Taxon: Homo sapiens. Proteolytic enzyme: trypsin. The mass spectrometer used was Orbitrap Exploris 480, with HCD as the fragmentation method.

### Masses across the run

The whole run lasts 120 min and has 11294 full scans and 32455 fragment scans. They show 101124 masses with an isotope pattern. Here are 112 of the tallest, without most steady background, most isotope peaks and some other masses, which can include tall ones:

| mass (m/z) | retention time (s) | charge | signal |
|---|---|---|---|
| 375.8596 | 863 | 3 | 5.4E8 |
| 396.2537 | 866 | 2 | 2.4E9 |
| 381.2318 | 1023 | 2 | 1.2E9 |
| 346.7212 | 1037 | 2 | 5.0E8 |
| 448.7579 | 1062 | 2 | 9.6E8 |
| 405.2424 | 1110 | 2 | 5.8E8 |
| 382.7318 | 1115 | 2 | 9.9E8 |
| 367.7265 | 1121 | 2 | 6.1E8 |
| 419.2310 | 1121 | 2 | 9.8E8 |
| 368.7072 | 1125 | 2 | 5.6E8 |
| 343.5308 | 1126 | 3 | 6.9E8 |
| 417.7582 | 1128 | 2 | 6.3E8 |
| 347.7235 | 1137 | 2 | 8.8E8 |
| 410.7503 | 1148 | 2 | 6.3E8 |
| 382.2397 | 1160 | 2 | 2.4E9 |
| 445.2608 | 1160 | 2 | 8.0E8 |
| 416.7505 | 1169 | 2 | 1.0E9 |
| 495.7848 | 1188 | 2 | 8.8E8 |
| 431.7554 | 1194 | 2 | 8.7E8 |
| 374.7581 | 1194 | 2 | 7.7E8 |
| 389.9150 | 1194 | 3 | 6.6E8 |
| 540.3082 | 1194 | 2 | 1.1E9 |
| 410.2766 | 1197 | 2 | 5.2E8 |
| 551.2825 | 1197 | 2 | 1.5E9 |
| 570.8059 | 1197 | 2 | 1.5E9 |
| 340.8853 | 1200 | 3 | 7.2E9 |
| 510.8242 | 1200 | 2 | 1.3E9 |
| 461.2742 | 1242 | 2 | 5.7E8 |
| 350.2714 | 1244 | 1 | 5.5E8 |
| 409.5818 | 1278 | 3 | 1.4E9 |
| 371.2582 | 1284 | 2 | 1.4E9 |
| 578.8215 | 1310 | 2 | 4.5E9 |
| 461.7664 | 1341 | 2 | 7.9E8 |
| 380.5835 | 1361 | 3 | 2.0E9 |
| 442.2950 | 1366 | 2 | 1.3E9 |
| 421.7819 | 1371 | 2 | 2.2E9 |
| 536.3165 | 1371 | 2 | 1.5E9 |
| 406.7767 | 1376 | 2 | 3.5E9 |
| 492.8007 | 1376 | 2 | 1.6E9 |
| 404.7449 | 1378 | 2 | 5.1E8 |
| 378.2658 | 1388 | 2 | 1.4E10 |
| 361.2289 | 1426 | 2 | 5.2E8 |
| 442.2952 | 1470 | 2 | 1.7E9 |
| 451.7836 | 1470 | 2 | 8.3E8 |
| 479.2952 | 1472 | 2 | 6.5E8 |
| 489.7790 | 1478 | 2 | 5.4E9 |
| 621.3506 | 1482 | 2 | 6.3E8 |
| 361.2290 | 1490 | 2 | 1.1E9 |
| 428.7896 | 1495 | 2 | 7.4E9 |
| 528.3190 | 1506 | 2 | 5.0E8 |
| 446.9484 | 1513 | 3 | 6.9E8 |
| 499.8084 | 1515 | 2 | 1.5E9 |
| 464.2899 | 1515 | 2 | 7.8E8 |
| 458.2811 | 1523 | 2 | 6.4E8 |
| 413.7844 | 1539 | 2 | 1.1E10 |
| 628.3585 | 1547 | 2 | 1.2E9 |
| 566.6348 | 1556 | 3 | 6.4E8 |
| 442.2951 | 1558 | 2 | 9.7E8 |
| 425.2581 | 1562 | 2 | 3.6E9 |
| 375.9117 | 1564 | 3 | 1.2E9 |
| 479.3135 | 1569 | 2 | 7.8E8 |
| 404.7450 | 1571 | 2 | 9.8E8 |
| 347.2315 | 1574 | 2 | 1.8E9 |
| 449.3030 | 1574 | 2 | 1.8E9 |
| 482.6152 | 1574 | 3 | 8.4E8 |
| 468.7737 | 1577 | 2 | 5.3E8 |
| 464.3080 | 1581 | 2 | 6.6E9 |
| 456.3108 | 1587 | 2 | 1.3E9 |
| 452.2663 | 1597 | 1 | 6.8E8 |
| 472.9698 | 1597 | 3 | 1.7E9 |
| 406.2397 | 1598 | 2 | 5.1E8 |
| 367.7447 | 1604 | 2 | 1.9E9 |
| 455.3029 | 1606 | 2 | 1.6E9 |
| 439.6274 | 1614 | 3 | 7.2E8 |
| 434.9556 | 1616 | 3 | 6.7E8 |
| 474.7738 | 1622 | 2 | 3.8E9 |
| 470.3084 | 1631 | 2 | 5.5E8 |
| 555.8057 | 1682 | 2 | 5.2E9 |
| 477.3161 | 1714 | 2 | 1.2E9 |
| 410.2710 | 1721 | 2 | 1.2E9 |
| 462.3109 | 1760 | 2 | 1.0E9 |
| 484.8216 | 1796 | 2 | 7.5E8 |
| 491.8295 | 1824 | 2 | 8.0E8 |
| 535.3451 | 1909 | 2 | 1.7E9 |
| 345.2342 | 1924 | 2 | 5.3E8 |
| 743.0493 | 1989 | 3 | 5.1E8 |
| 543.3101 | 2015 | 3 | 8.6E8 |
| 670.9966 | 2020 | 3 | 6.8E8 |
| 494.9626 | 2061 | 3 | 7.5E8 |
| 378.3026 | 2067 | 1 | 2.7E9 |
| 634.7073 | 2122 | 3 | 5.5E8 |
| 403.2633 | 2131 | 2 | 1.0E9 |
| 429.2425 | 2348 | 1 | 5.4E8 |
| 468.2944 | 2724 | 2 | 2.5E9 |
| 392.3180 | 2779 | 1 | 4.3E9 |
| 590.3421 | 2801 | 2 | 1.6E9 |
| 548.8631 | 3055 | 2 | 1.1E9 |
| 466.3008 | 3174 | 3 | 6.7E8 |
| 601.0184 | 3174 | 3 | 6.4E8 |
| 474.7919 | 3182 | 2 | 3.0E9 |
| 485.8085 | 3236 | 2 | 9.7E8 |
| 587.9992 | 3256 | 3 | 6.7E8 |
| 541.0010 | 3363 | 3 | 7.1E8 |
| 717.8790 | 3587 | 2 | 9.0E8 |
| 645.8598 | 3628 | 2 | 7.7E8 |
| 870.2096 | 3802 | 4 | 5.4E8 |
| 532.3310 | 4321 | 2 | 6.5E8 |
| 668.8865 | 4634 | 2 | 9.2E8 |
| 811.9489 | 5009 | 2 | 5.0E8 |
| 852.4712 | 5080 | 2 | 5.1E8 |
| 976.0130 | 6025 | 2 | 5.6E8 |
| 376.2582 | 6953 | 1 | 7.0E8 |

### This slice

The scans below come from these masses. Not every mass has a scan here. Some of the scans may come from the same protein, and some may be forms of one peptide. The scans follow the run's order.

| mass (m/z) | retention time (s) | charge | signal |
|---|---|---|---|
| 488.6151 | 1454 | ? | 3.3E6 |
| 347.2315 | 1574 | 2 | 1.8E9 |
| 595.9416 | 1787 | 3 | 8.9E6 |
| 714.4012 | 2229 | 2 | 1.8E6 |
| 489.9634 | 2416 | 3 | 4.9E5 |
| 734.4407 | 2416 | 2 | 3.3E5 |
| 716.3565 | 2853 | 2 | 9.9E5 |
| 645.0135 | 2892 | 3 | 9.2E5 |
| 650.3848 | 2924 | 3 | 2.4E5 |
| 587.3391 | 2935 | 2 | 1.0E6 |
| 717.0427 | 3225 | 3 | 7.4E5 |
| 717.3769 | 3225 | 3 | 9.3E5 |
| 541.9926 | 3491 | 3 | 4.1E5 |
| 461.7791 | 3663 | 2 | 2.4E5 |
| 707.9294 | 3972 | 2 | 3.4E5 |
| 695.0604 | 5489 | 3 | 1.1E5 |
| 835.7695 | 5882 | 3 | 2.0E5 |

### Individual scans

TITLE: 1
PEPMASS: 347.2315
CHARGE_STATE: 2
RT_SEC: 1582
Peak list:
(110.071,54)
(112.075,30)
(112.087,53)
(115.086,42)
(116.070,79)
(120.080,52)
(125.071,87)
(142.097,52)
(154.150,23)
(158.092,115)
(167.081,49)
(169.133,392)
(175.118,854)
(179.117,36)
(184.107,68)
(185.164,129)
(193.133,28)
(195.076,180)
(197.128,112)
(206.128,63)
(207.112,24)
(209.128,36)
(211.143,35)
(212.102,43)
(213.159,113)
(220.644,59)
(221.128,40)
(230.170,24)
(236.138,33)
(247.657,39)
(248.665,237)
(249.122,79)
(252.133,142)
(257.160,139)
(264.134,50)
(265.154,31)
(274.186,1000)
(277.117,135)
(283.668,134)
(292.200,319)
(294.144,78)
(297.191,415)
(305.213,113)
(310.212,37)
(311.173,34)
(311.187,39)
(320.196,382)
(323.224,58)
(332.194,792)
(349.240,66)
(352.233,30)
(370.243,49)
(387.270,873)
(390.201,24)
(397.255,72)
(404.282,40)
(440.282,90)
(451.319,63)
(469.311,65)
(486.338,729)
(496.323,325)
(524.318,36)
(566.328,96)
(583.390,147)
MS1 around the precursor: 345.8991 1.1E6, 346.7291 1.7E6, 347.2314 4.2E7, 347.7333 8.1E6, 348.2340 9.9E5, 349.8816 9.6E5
Best match: unknown

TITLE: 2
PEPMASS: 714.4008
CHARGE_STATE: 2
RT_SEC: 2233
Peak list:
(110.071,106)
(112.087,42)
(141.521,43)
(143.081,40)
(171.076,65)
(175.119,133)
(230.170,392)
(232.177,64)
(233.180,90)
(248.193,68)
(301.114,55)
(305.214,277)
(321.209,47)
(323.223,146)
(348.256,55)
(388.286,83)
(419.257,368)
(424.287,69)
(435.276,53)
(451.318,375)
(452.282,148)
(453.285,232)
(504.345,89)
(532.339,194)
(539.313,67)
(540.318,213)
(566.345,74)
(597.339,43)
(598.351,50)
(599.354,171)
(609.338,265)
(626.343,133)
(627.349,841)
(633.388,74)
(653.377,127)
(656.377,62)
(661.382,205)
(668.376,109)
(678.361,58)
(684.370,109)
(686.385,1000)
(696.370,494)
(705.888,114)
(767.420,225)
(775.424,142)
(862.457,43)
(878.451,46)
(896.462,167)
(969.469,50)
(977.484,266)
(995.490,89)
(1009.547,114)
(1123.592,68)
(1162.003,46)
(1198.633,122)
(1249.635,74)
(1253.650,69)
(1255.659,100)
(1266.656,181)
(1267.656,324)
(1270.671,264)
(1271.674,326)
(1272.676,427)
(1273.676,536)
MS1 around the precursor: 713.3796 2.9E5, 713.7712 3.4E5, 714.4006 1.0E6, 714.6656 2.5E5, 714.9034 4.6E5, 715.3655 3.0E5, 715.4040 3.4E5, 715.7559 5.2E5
Best match: [TMTpro]-NIENSDK[TMTpro]
Certainty: 99%
Protein: BAG family molecular chaperone regulator 2 (BAG2, O95816)
Ion assignments: 305.214: tag ion; 419.257: b1; 451.318: y1; 504.345: a2; 532.339: b2; 566.345: y2; 633.388: a3; 653.377: y3; 661.382: b3; 705.888: precursor-NH3²⁺; 767.420: y4; 775.424: b4; 862.457: b5; 878.451: y5-H2O; 896.462: y5; 977.484: b6; 1009.547: y6

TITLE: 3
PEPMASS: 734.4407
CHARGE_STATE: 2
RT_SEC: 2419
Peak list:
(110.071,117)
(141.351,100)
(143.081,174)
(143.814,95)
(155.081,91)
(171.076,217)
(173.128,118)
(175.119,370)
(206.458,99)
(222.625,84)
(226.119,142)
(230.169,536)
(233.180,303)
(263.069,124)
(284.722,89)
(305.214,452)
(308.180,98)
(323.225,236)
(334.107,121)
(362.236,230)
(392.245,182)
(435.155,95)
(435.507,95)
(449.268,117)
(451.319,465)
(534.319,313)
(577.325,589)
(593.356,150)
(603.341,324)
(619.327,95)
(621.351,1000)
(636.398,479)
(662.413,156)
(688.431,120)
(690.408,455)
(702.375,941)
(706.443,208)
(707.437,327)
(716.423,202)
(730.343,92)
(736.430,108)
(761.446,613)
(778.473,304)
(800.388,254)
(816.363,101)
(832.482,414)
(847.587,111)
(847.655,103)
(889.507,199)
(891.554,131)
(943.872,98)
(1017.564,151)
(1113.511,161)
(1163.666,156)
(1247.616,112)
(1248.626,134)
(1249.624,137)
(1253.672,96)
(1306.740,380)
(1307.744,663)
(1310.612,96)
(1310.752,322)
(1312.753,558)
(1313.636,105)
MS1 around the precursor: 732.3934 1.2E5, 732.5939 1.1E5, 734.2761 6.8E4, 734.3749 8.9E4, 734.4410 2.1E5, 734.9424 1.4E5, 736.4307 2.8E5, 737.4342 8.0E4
Best match: [TMTpro]-GSQLAAGQK[TMTpro]
Certainty: 99%
Protein: Antigen peptide transporter 2 (TAP2, Q03519)
Ion assignments: 305.214: tag ion; 362.236: b1; 449.268: b2; 451.319: y1; 577.325: b3; 636.398: y3; 662.413: a4; 690.408: b4; 707.437: y4; 761.446: b5; 778.473: y5; 832.482: b6; 889.507: b7; 891.554: y6; 1017.564: b8

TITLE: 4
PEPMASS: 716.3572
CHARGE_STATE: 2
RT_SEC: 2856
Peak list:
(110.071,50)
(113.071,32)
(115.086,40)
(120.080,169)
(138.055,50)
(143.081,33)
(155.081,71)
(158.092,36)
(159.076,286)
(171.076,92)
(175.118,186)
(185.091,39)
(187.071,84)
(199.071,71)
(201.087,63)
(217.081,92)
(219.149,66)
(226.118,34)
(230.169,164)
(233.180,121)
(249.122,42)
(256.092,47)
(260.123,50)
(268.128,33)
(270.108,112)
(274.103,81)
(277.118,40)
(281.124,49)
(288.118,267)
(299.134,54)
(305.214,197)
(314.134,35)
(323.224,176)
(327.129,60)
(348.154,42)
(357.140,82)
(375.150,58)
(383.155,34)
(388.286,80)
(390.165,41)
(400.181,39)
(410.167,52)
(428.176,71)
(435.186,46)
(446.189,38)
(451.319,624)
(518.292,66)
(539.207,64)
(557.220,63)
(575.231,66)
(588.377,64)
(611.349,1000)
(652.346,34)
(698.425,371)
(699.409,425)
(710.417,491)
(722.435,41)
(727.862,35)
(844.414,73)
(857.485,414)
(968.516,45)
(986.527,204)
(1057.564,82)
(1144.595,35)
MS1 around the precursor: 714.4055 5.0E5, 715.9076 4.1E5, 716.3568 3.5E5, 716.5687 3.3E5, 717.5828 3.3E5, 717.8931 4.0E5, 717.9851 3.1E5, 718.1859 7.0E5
Best match: TGESAEFVC[Carbamidomethyl]K[TMTpro]
Certainty: 99%
Protein: Complement factor H-related protein 1 (CFHR1, Q03591)
Ion assignments: 120.080: F immonium; 159.076: b2; 187.071: int. GE; 199.071: int. ES-H2O; 201.087: int. AE; 217.081: int. ES; 249.122: int. EF-CO; 256.092: int. GES-H2O; 260.123: a3; 270.108: b3-H2O; 274.103: int. GES; 277.118: int. EF; 288.118: b3; 305.214: tag ion; 348.154: int. AEF; 357.140: b4-H2O; 375.150: b4; 428.176: b5-H2O; 435.186: int. SAEF; 446.189: b5; 451.319: y1; 557.220: b6-H2O; 575.231: b6; 611.349: y2; 710.417: y3; 857.485: y4; 968.516: y5-H2O; 986.527: y5; 1057.564: y6; 1144.595: y7

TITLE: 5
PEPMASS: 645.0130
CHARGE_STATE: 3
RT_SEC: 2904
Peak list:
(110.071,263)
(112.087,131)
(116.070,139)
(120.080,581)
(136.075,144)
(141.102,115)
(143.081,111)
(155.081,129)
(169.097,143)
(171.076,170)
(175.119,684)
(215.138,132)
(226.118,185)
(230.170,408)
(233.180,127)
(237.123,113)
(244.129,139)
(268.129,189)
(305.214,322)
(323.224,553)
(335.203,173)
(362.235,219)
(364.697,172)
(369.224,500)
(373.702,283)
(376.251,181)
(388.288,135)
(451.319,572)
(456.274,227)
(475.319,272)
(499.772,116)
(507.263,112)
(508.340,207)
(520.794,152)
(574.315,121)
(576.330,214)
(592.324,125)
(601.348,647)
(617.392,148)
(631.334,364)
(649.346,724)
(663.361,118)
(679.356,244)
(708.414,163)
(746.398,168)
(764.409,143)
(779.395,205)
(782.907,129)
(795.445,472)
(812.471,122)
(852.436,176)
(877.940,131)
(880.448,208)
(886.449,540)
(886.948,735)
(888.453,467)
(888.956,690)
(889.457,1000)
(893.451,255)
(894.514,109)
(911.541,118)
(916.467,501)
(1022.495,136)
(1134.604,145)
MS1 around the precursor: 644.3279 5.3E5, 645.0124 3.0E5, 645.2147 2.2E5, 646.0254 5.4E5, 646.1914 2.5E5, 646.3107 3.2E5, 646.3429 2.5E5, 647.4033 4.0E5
Best match: [TMTpro]-AAESTEEVSSLRPPR
Certainty: 99%
Protein: Intermembrane lipid transfer protein VPS13C (VPS13C, Q709C8)
Ion assignments: 112.087: R-NH3 immonium; 175.119: y1; 305.214: tag ion; 369.224: y3; 376.251: b1; 456.274: y8²⁺; 520.794: y9²⁺; 576.330: b3; 663.361: b4; 679.356: y12²⁺; 708.414: y6-NH3; 746.398: b5-H2O; 764.409: b5; 779.395: y14²⁺; 782.907: b12²⁺; 795.445: y7-NH3; 812.471: y7; 893.451: b6; 894.514: y8-NH3; 911.541: y8; 1022.495: b7

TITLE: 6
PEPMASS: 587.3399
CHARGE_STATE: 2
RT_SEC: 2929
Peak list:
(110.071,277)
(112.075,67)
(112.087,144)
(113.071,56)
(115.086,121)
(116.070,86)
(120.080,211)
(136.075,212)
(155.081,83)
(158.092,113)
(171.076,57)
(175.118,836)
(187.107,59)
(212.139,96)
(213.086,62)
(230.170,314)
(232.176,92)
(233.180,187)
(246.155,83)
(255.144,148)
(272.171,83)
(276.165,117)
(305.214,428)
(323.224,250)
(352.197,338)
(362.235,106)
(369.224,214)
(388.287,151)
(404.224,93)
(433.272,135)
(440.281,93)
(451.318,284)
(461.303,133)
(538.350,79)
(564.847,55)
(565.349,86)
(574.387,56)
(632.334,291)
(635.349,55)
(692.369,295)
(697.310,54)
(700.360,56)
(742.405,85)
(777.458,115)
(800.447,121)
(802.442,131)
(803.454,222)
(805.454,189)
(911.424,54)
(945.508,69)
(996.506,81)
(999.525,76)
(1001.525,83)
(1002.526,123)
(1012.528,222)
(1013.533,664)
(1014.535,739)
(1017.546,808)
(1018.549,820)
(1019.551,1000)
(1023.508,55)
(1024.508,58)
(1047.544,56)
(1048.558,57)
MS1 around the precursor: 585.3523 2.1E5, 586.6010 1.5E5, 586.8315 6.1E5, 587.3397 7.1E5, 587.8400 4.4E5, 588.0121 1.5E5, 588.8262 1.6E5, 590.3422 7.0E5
Best match: [TMTpro]-QMAGLPPR
Certainty: 95%
Protein: Microfibrillar-associated protein 5 (MFAP5, Q13361)
Ion assignments: 112.087: R-NH3 immonium; 158.092: y1-NH3; 175.118: y1; 255.144: y2-NH3; 272.171: y2; 305.214: tag ion; 352.197: y3-NH3; 369.224: y3; 433.272: b1; 635.349: b3; 692.369: b4; 777.458: a5; 805.454: b5

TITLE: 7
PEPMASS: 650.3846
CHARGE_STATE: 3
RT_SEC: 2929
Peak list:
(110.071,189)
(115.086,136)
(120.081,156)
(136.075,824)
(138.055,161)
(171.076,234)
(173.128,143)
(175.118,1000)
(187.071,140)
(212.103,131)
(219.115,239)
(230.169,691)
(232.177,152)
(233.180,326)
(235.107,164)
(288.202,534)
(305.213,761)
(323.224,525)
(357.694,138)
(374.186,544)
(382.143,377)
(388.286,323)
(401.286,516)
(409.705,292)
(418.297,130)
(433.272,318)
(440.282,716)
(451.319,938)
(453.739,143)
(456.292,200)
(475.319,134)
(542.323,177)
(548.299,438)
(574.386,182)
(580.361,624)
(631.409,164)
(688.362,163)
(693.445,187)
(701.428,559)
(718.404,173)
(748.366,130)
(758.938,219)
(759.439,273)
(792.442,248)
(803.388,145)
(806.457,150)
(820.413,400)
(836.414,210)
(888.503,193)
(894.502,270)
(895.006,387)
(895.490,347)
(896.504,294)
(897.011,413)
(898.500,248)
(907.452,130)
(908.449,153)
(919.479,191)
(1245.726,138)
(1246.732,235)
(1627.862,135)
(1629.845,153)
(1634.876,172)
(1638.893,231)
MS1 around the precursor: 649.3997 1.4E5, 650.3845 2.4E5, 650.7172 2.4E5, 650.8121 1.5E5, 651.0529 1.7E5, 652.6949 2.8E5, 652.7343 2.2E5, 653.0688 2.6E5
Best match: [TMTpro]-QN[Deamidated]GIQTNK[TMTpro]PALR
Certainty: 99%
Protein: Syntaxin-5 (STX5, Q13190)
Ion assignments: 175.118: y1; 288.202: y2; 305.213: tag ion; 433.272: b1; 456.292: y4; 548.299: b2; 701.428: y10²⁺; 718.404: b4; 758.938: y11²⁺; 759.439: y11²⁺+i

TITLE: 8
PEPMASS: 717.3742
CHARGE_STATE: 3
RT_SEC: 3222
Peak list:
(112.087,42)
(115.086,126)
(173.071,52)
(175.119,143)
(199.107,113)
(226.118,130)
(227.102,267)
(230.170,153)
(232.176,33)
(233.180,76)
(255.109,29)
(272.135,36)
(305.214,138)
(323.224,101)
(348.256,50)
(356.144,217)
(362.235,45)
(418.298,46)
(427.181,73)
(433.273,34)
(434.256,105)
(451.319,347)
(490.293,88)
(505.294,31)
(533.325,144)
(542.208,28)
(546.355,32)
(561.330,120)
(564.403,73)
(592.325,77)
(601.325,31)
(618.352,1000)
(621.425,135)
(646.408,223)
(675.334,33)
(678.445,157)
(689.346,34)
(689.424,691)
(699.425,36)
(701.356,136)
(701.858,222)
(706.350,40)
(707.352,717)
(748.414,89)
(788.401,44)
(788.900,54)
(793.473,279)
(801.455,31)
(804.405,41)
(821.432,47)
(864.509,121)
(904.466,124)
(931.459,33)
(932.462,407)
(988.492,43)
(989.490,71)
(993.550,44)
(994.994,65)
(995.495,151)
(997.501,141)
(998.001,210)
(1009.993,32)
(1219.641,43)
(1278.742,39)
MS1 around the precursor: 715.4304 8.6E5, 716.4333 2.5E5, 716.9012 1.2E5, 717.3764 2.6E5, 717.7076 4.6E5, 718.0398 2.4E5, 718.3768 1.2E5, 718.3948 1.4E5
Best match: [TMTpro]-QISDGEREELNLTANR as its M+1 isotope
Certainty: 40%
Protein: BAG family molecular chaperone regulator 2 (BAG2, O95816), if the peptide is right
Ion assignments: 112.087: R-NH3 immonium; 175.119: y1; 272.135: y2-NH3; 305.214: tag ion; 433.273: b1; 546.355: b2; 701.356: y12²⁺; 701.858: y12²⁺+i; 748.414: b4; 788.401: b11²⁺; 788.900: b11²⁺+i; 801.455: y7

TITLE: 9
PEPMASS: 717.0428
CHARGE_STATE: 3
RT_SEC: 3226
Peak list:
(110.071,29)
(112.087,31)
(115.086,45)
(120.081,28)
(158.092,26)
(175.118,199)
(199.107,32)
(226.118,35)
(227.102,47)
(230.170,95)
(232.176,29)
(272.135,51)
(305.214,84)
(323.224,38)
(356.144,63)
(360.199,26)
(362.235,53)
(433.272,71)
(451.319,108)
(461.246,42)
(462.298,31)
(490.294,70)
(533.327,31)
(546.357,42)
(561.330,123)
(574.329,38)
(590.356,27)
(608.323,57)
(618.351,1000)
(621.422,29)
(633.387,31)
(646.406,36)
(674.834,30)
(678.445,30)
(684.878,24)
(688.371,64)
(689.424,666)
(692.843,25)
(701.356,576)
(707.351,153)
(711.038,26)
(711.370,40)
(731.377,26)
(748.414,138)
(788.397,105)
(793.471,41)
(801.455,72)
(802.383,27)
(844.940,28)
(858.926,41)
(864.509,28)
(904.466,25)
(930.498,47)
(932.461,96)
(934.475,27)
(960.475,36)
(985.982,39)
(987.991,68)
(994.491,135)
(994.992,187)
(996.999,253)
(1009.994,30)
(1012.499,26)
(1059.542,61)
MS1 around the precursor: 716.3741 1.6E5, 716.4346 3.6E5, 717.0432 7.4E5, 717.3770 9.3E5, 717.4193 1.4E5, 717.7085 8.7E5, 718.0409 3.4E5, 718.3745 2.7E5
Best match: [TMTpro]-QISDGEREELNLTANR
Certainty: 99%
Protein: BAG family molecular chaperone regulator 2 (BAG2, O95816)
Ion assignments: 112.087: R-NH3 immonium; 158.092: y1-NH3; 175.118: y1; 272.135: y2-NH3; 305.214: tag ion; 360.199: y3; 433.272: b1; 461.246: y4; 546.357: b2; 574.329: y5; 608.323: y10²⁺; 633.387: b3; 674.834: b9²⁺; 688.371: y6; 692.843: y12-NH3²⁺; 701.356: y12²⁺; 711.038: precursor-H2O³⁺; 711.370: precursor-NH3³⁺; 731.377: b10²⁺; 748.414: b4; 788.397: b11²⁺; 801.455: y7; 802.383: y14²⁺; 844.940: b12²⁺; 858.926: y15²⁺; 930.498: y8; 934.475: b6; 1059.542: y9
Likely co-fragmented peptide: [TMTpro]-EASDPQPEEADGGLK[TMTpro], charge 3, m/z 717.71; its peaks: 451.319: y1; 621.422: y3; 678.445: y4; 707.351: b4; 793.471: y5; 864.509: y6; 932.461: b6

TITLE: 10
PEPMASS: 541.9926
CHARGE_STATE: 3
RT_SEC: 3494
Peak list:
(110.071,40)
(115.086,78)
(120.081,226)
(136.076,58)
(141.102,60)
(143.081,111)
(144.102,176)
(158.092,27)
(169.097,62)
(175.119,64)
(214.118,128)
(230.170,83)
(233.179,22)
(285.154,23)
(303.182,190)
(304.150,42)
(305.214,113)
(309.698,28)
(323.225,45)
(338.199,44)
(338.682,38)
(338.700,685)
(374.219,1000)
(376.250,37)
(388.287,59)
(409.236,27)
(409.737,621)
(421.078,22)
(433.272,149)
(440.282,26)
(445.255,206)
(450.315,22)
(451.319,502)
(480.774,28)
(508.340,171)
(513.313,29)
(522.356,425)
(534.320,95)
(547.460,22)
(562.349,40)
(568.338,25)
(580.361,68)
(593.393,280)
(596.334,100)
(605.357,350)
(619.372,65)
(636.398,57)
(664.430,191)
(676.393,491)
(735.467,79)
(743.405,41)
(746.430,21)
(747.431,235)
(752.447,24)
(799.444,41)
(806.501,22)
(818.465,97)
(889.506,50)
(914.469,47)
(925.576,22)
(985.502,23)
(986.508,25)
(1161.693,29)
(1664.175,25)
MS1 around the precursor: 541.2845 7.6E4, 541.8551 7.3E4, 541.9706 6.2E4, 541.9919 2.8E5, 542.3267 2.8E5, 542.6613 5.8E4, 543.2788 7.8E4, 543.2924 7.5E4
Best match: [TMTpro]-GTAAAAAAAAAAK[TMTpro]
Certainty: 99%
Protein: Large ribosomal subunit protein eL14 (RPL14, P50914)
Ion assignments: 214.118: int. AAA; 285.154: int. AAAA; 305.214: tag ion; 451.319: y1; 522.356: y2; 534.320: b3; 593.393: y3; 605.357: b4; 664.430: y4; 676.393: b5; 735.467: y5; 747.431: b6; 806.501: y6; 818.465: b7; 889.506: b8; 1161.693: y11

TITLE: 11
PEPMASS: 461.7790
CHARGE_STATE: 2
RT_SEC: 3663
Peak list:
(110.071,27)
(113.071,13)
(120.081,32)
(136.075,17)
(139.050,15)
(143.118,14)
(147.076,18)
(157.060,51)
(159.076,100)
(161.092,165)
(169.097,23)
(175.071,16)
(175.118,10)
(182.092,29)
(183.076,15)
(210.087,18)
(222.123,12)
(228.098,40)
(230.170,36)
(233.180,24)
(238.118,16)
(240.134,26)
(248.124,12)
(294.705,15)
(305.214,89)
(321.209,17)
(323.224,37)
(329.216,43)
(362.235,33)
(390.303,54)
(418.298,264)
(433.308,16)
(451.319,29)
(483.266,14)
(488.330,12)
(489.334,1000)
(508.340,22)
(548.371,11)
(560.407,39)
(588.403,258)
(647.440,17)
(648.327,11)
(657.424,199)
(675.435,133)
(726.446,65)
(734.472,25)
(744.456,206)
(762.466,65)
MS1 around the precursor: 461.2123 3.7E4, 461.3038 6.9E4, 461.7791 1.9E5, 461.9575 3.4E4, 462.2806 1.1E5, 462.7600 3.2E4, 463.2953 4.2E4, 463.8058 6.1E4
Best match: [TMTpro]-LAVSSAA
Certainty: 80%
Protein: Protein transport protein Sec23A (SEC23A, Q15436), if the peptide is right
Ion assignments: 147.076: int. SS-CO; 157.060: int. SS-H2O; 159.076: int. SA; 161.092: y2; 175.071: int. SS; 248.124: y3; 305.214: tag ion; 390.303: a1; 418.298: b1; 489.334: b2; 560.407: a3; 588.403: b3; 647.440: a4; 657.424: b4-H2O; 675.435: b4; 734.472: a5; 744.456: b5-H2O; 762.466: b5

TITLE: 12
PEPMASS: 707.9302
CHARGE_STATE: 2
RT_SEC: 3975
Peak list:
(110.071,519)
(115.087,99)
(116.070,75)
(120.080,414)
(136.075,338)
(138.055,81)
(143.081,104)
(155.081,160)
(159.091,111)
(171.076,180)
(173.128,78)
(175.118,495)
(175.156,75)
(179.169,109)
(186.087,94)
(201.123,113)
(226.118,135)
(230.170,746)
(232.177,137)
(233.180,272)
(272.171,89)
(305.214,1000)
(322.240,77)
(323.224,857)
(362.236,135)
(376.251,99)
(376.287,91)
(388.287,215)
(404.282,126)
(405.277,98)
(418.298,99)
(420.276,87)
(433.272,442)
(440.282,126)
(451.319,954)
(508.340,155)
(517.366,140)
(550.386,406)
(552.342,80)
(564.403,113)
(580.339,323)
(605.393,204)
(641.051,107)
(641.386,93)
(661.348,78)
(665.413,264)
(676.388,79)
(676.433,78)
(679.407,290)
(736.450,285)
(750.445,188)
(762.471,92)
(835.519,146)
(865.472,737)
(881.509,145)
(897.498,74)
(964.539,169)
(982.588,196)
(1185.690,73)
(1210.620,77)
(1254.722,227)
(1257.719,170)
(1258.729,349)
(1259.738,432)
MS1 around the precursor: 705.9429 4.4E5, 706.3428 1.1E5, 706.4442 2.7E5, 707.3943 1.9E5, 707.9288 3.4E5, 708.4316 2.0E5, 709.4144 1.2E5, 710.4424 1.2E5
Best match: [TMTpro]-QFVADVK[TMTpro]
Certainty: 99%
Protein: Protein SGT1 homolog (SUGT1, Q9Y2Z0)
Ion assignments: 120.080: F immonium; 305.214: tag ion; 405.277: a1; 433.272: b1; 451.319: y1; 550.386: y2; 552.342: a2; 580.339: b2; 665.413: y3; 679.407: b3; 736.450: y4; 750.445: b4; 835.519: y5; 865.472: b5; 964.539: b6; 982.588: y6

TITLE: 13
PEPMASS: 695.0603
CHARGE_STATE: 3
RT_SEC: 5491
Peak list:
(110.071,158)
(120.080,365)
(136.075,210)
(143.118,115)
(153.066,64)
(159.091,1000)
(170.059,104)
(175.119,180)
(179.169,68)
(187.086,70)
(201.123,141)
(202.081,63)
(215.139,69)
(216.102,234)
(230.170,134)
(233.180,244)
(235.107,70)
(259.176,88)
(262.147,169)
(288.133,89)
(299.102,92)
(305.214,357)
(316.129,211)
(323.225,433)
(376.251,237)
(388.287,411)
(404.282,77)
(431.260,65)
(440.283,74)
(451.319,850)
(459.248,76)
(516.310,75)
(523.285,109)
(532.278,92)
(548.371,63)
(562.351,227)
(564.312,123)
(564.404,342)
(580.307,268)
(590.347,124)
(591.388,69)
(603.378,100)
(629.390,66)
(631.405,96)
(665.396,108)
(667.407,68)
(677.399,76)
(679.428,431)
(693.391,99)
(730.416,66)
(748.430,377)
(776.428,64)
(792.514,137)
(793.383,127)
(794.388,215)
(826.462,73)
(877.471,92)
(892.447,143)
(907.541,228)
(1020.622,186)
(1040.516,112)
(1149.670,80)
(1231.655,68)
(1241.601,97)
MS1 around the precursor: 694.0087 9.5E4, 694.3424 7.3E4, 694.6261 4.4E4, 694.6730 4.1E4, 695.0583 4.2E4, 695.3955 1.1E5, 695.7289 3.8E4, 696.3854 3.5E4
Best match: WEK[TMTpro]WELDLDIK[TMTpro]
Certainty: 99%
Protein: Vitamin K-dependent protein C (PROC, P04070)
Ion assignments: 159.091: W immonium; 288.133: a2; 305.214: tag ion; 316.129: b2; 451.319: y1; 459.248: b4-NH3²⁺; 532.278: b5²⁺; 562.351: int. EK[TMTpro]; 564.404: y2; 580.307: b6-NH3²⁺; 679.428: y3; 730.416: b3-H2O; 748.430: b3; 792.514: y4; 877.471: int. EK[TMTpro]WE; 907.541: y5; 1020.622: y6; 1149.670: y7

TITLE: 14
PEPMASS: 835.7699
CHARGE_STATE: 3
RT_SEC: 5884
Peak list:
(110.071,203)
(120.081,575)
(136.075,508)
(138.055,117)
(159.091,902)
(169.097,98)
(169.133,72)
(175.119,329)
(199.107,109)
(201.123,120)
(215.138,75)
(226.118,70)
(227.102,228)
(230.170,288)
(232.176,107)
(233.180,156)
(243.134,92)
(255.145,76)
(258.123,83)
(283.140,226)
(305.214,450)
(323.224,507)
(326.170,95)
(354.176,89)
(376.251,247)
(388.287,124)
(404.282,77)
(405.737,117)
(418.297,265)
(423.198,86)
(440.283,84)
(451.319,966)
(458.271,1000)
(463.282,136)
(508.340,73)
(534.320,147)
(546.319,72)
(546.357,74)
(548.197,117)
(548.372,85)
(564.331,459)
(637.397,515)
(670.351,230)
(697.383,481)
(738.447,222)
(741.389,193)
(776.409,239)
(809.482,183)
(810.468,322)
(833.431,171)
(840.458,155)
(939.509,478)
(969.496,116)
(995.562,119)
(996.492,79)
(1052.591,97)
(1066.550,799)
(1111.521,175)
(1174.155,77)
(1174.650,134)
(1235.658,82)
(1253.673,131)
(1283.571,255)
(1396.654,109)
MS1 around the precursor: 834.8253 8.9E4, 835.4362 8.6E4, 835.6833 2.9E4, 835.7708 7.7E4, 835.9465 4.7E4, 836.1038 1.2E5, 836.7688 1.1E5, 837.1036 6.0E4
Best match: [TMTpro]-ATGYLELSNWPEVAPDPSVR
Certainty: 99%
Protein: AP-3 complex subunit beta-1 (AP3B1, O00203)
Ion assignments: 136.075: Y immonium; 159.091: W immonium; 169.097: int. AP; 175.119: y1; 199.107: int. PE-CO; 201.123: int. LS; 215.138: int. LE-CO; 227.102: int. PE; 243.134: int. LE; 305.214: tag ion; 326.170: int. PEV; 376.251: b1; 458.271: y4; 534.320: b3; 670.351: y6; 697.383: b4; 741.389: y7; 810.468: b5; 840.458: y8; 939.509: b6; 969.496: y9; 1052.591: b7; 1066.550: y10; 1235.658: b9-H2O; 1253.673: b9

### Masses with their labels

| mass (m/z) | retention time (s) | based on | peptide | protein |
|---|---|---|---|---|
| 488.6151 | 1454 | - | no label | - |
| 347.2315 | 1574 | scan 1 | no label | - |
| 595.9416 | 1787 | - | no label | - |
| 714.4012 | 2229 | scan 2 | [TMTpro]-NIENSDK[TMTpro] | BAG2 |
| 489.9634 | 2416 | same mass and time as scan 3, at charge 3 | [TMTpro]-GSQLAAGQK[TMTpro] | TAP2 |
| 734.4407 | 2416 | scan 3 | [TMTpro]-GSQLAAGQK[TMTpro] | TAP2 |
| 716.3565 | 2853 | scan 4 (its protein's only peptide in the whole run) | TGESAEFVC[Carbamidomethyl]K[TMTpro] | CFHR1 (rests on one peptide) |
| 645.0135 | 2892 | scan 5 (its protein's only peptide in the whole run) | [TMTpro]-AAESTEEVSSLRPPR | VPS13C (rests on one peptide) |
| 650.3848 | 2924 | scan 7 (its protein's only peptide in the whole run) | [TMTpro]-QN[Deamidated]GIQTNK[TMTpro]PALR | STX5 (rests on one peptide) |
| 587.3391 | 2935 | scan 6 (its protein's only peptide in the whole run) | [TMTpro]-QMAGLPPR | MFAP5 (rests on one peptide) |
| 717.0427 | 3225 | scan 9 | [TMTpro]-QISDGEREELNLTANR | BAG2 |
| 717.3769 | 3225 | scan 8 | [TMTpro]-QISDGEREELNLTANR as its M+1 isotope (only a guess) | BAG2, if the peptide is right |
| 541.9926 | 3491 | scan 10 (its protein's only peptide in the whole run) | [TMTpro]-GTAAAAAAAAAAK[TMTpro] | RPL14 (rests on one peptide) |
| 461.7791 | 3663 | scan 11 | [TMTpro]-LAVSSAA (uncertain) | SEC23A, if the peptide is right |
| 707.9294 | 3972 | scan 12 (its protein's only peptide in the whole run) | [TMTpro]-QFVADVK[TMTpro] | SUGT1 (rests on one peptide) |
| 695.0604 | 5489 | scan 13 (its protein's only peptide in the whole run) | WEK[TMTpro]WELDLDIK[TMTpro] | PROC (rests on one peptide) |
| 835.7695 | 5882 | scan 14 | [TMTpro]-ATGYLELSNWPEVAPDPSVR | AP3B1 |

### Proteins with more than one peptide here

- Scans 2 and 9: 2 peptides of BAG family molecular chaperone regulator 2 (BAG2, O95816). These scans cover residues 71-86 and 180-186 of its 211 residues. Scan 8 may belong here too.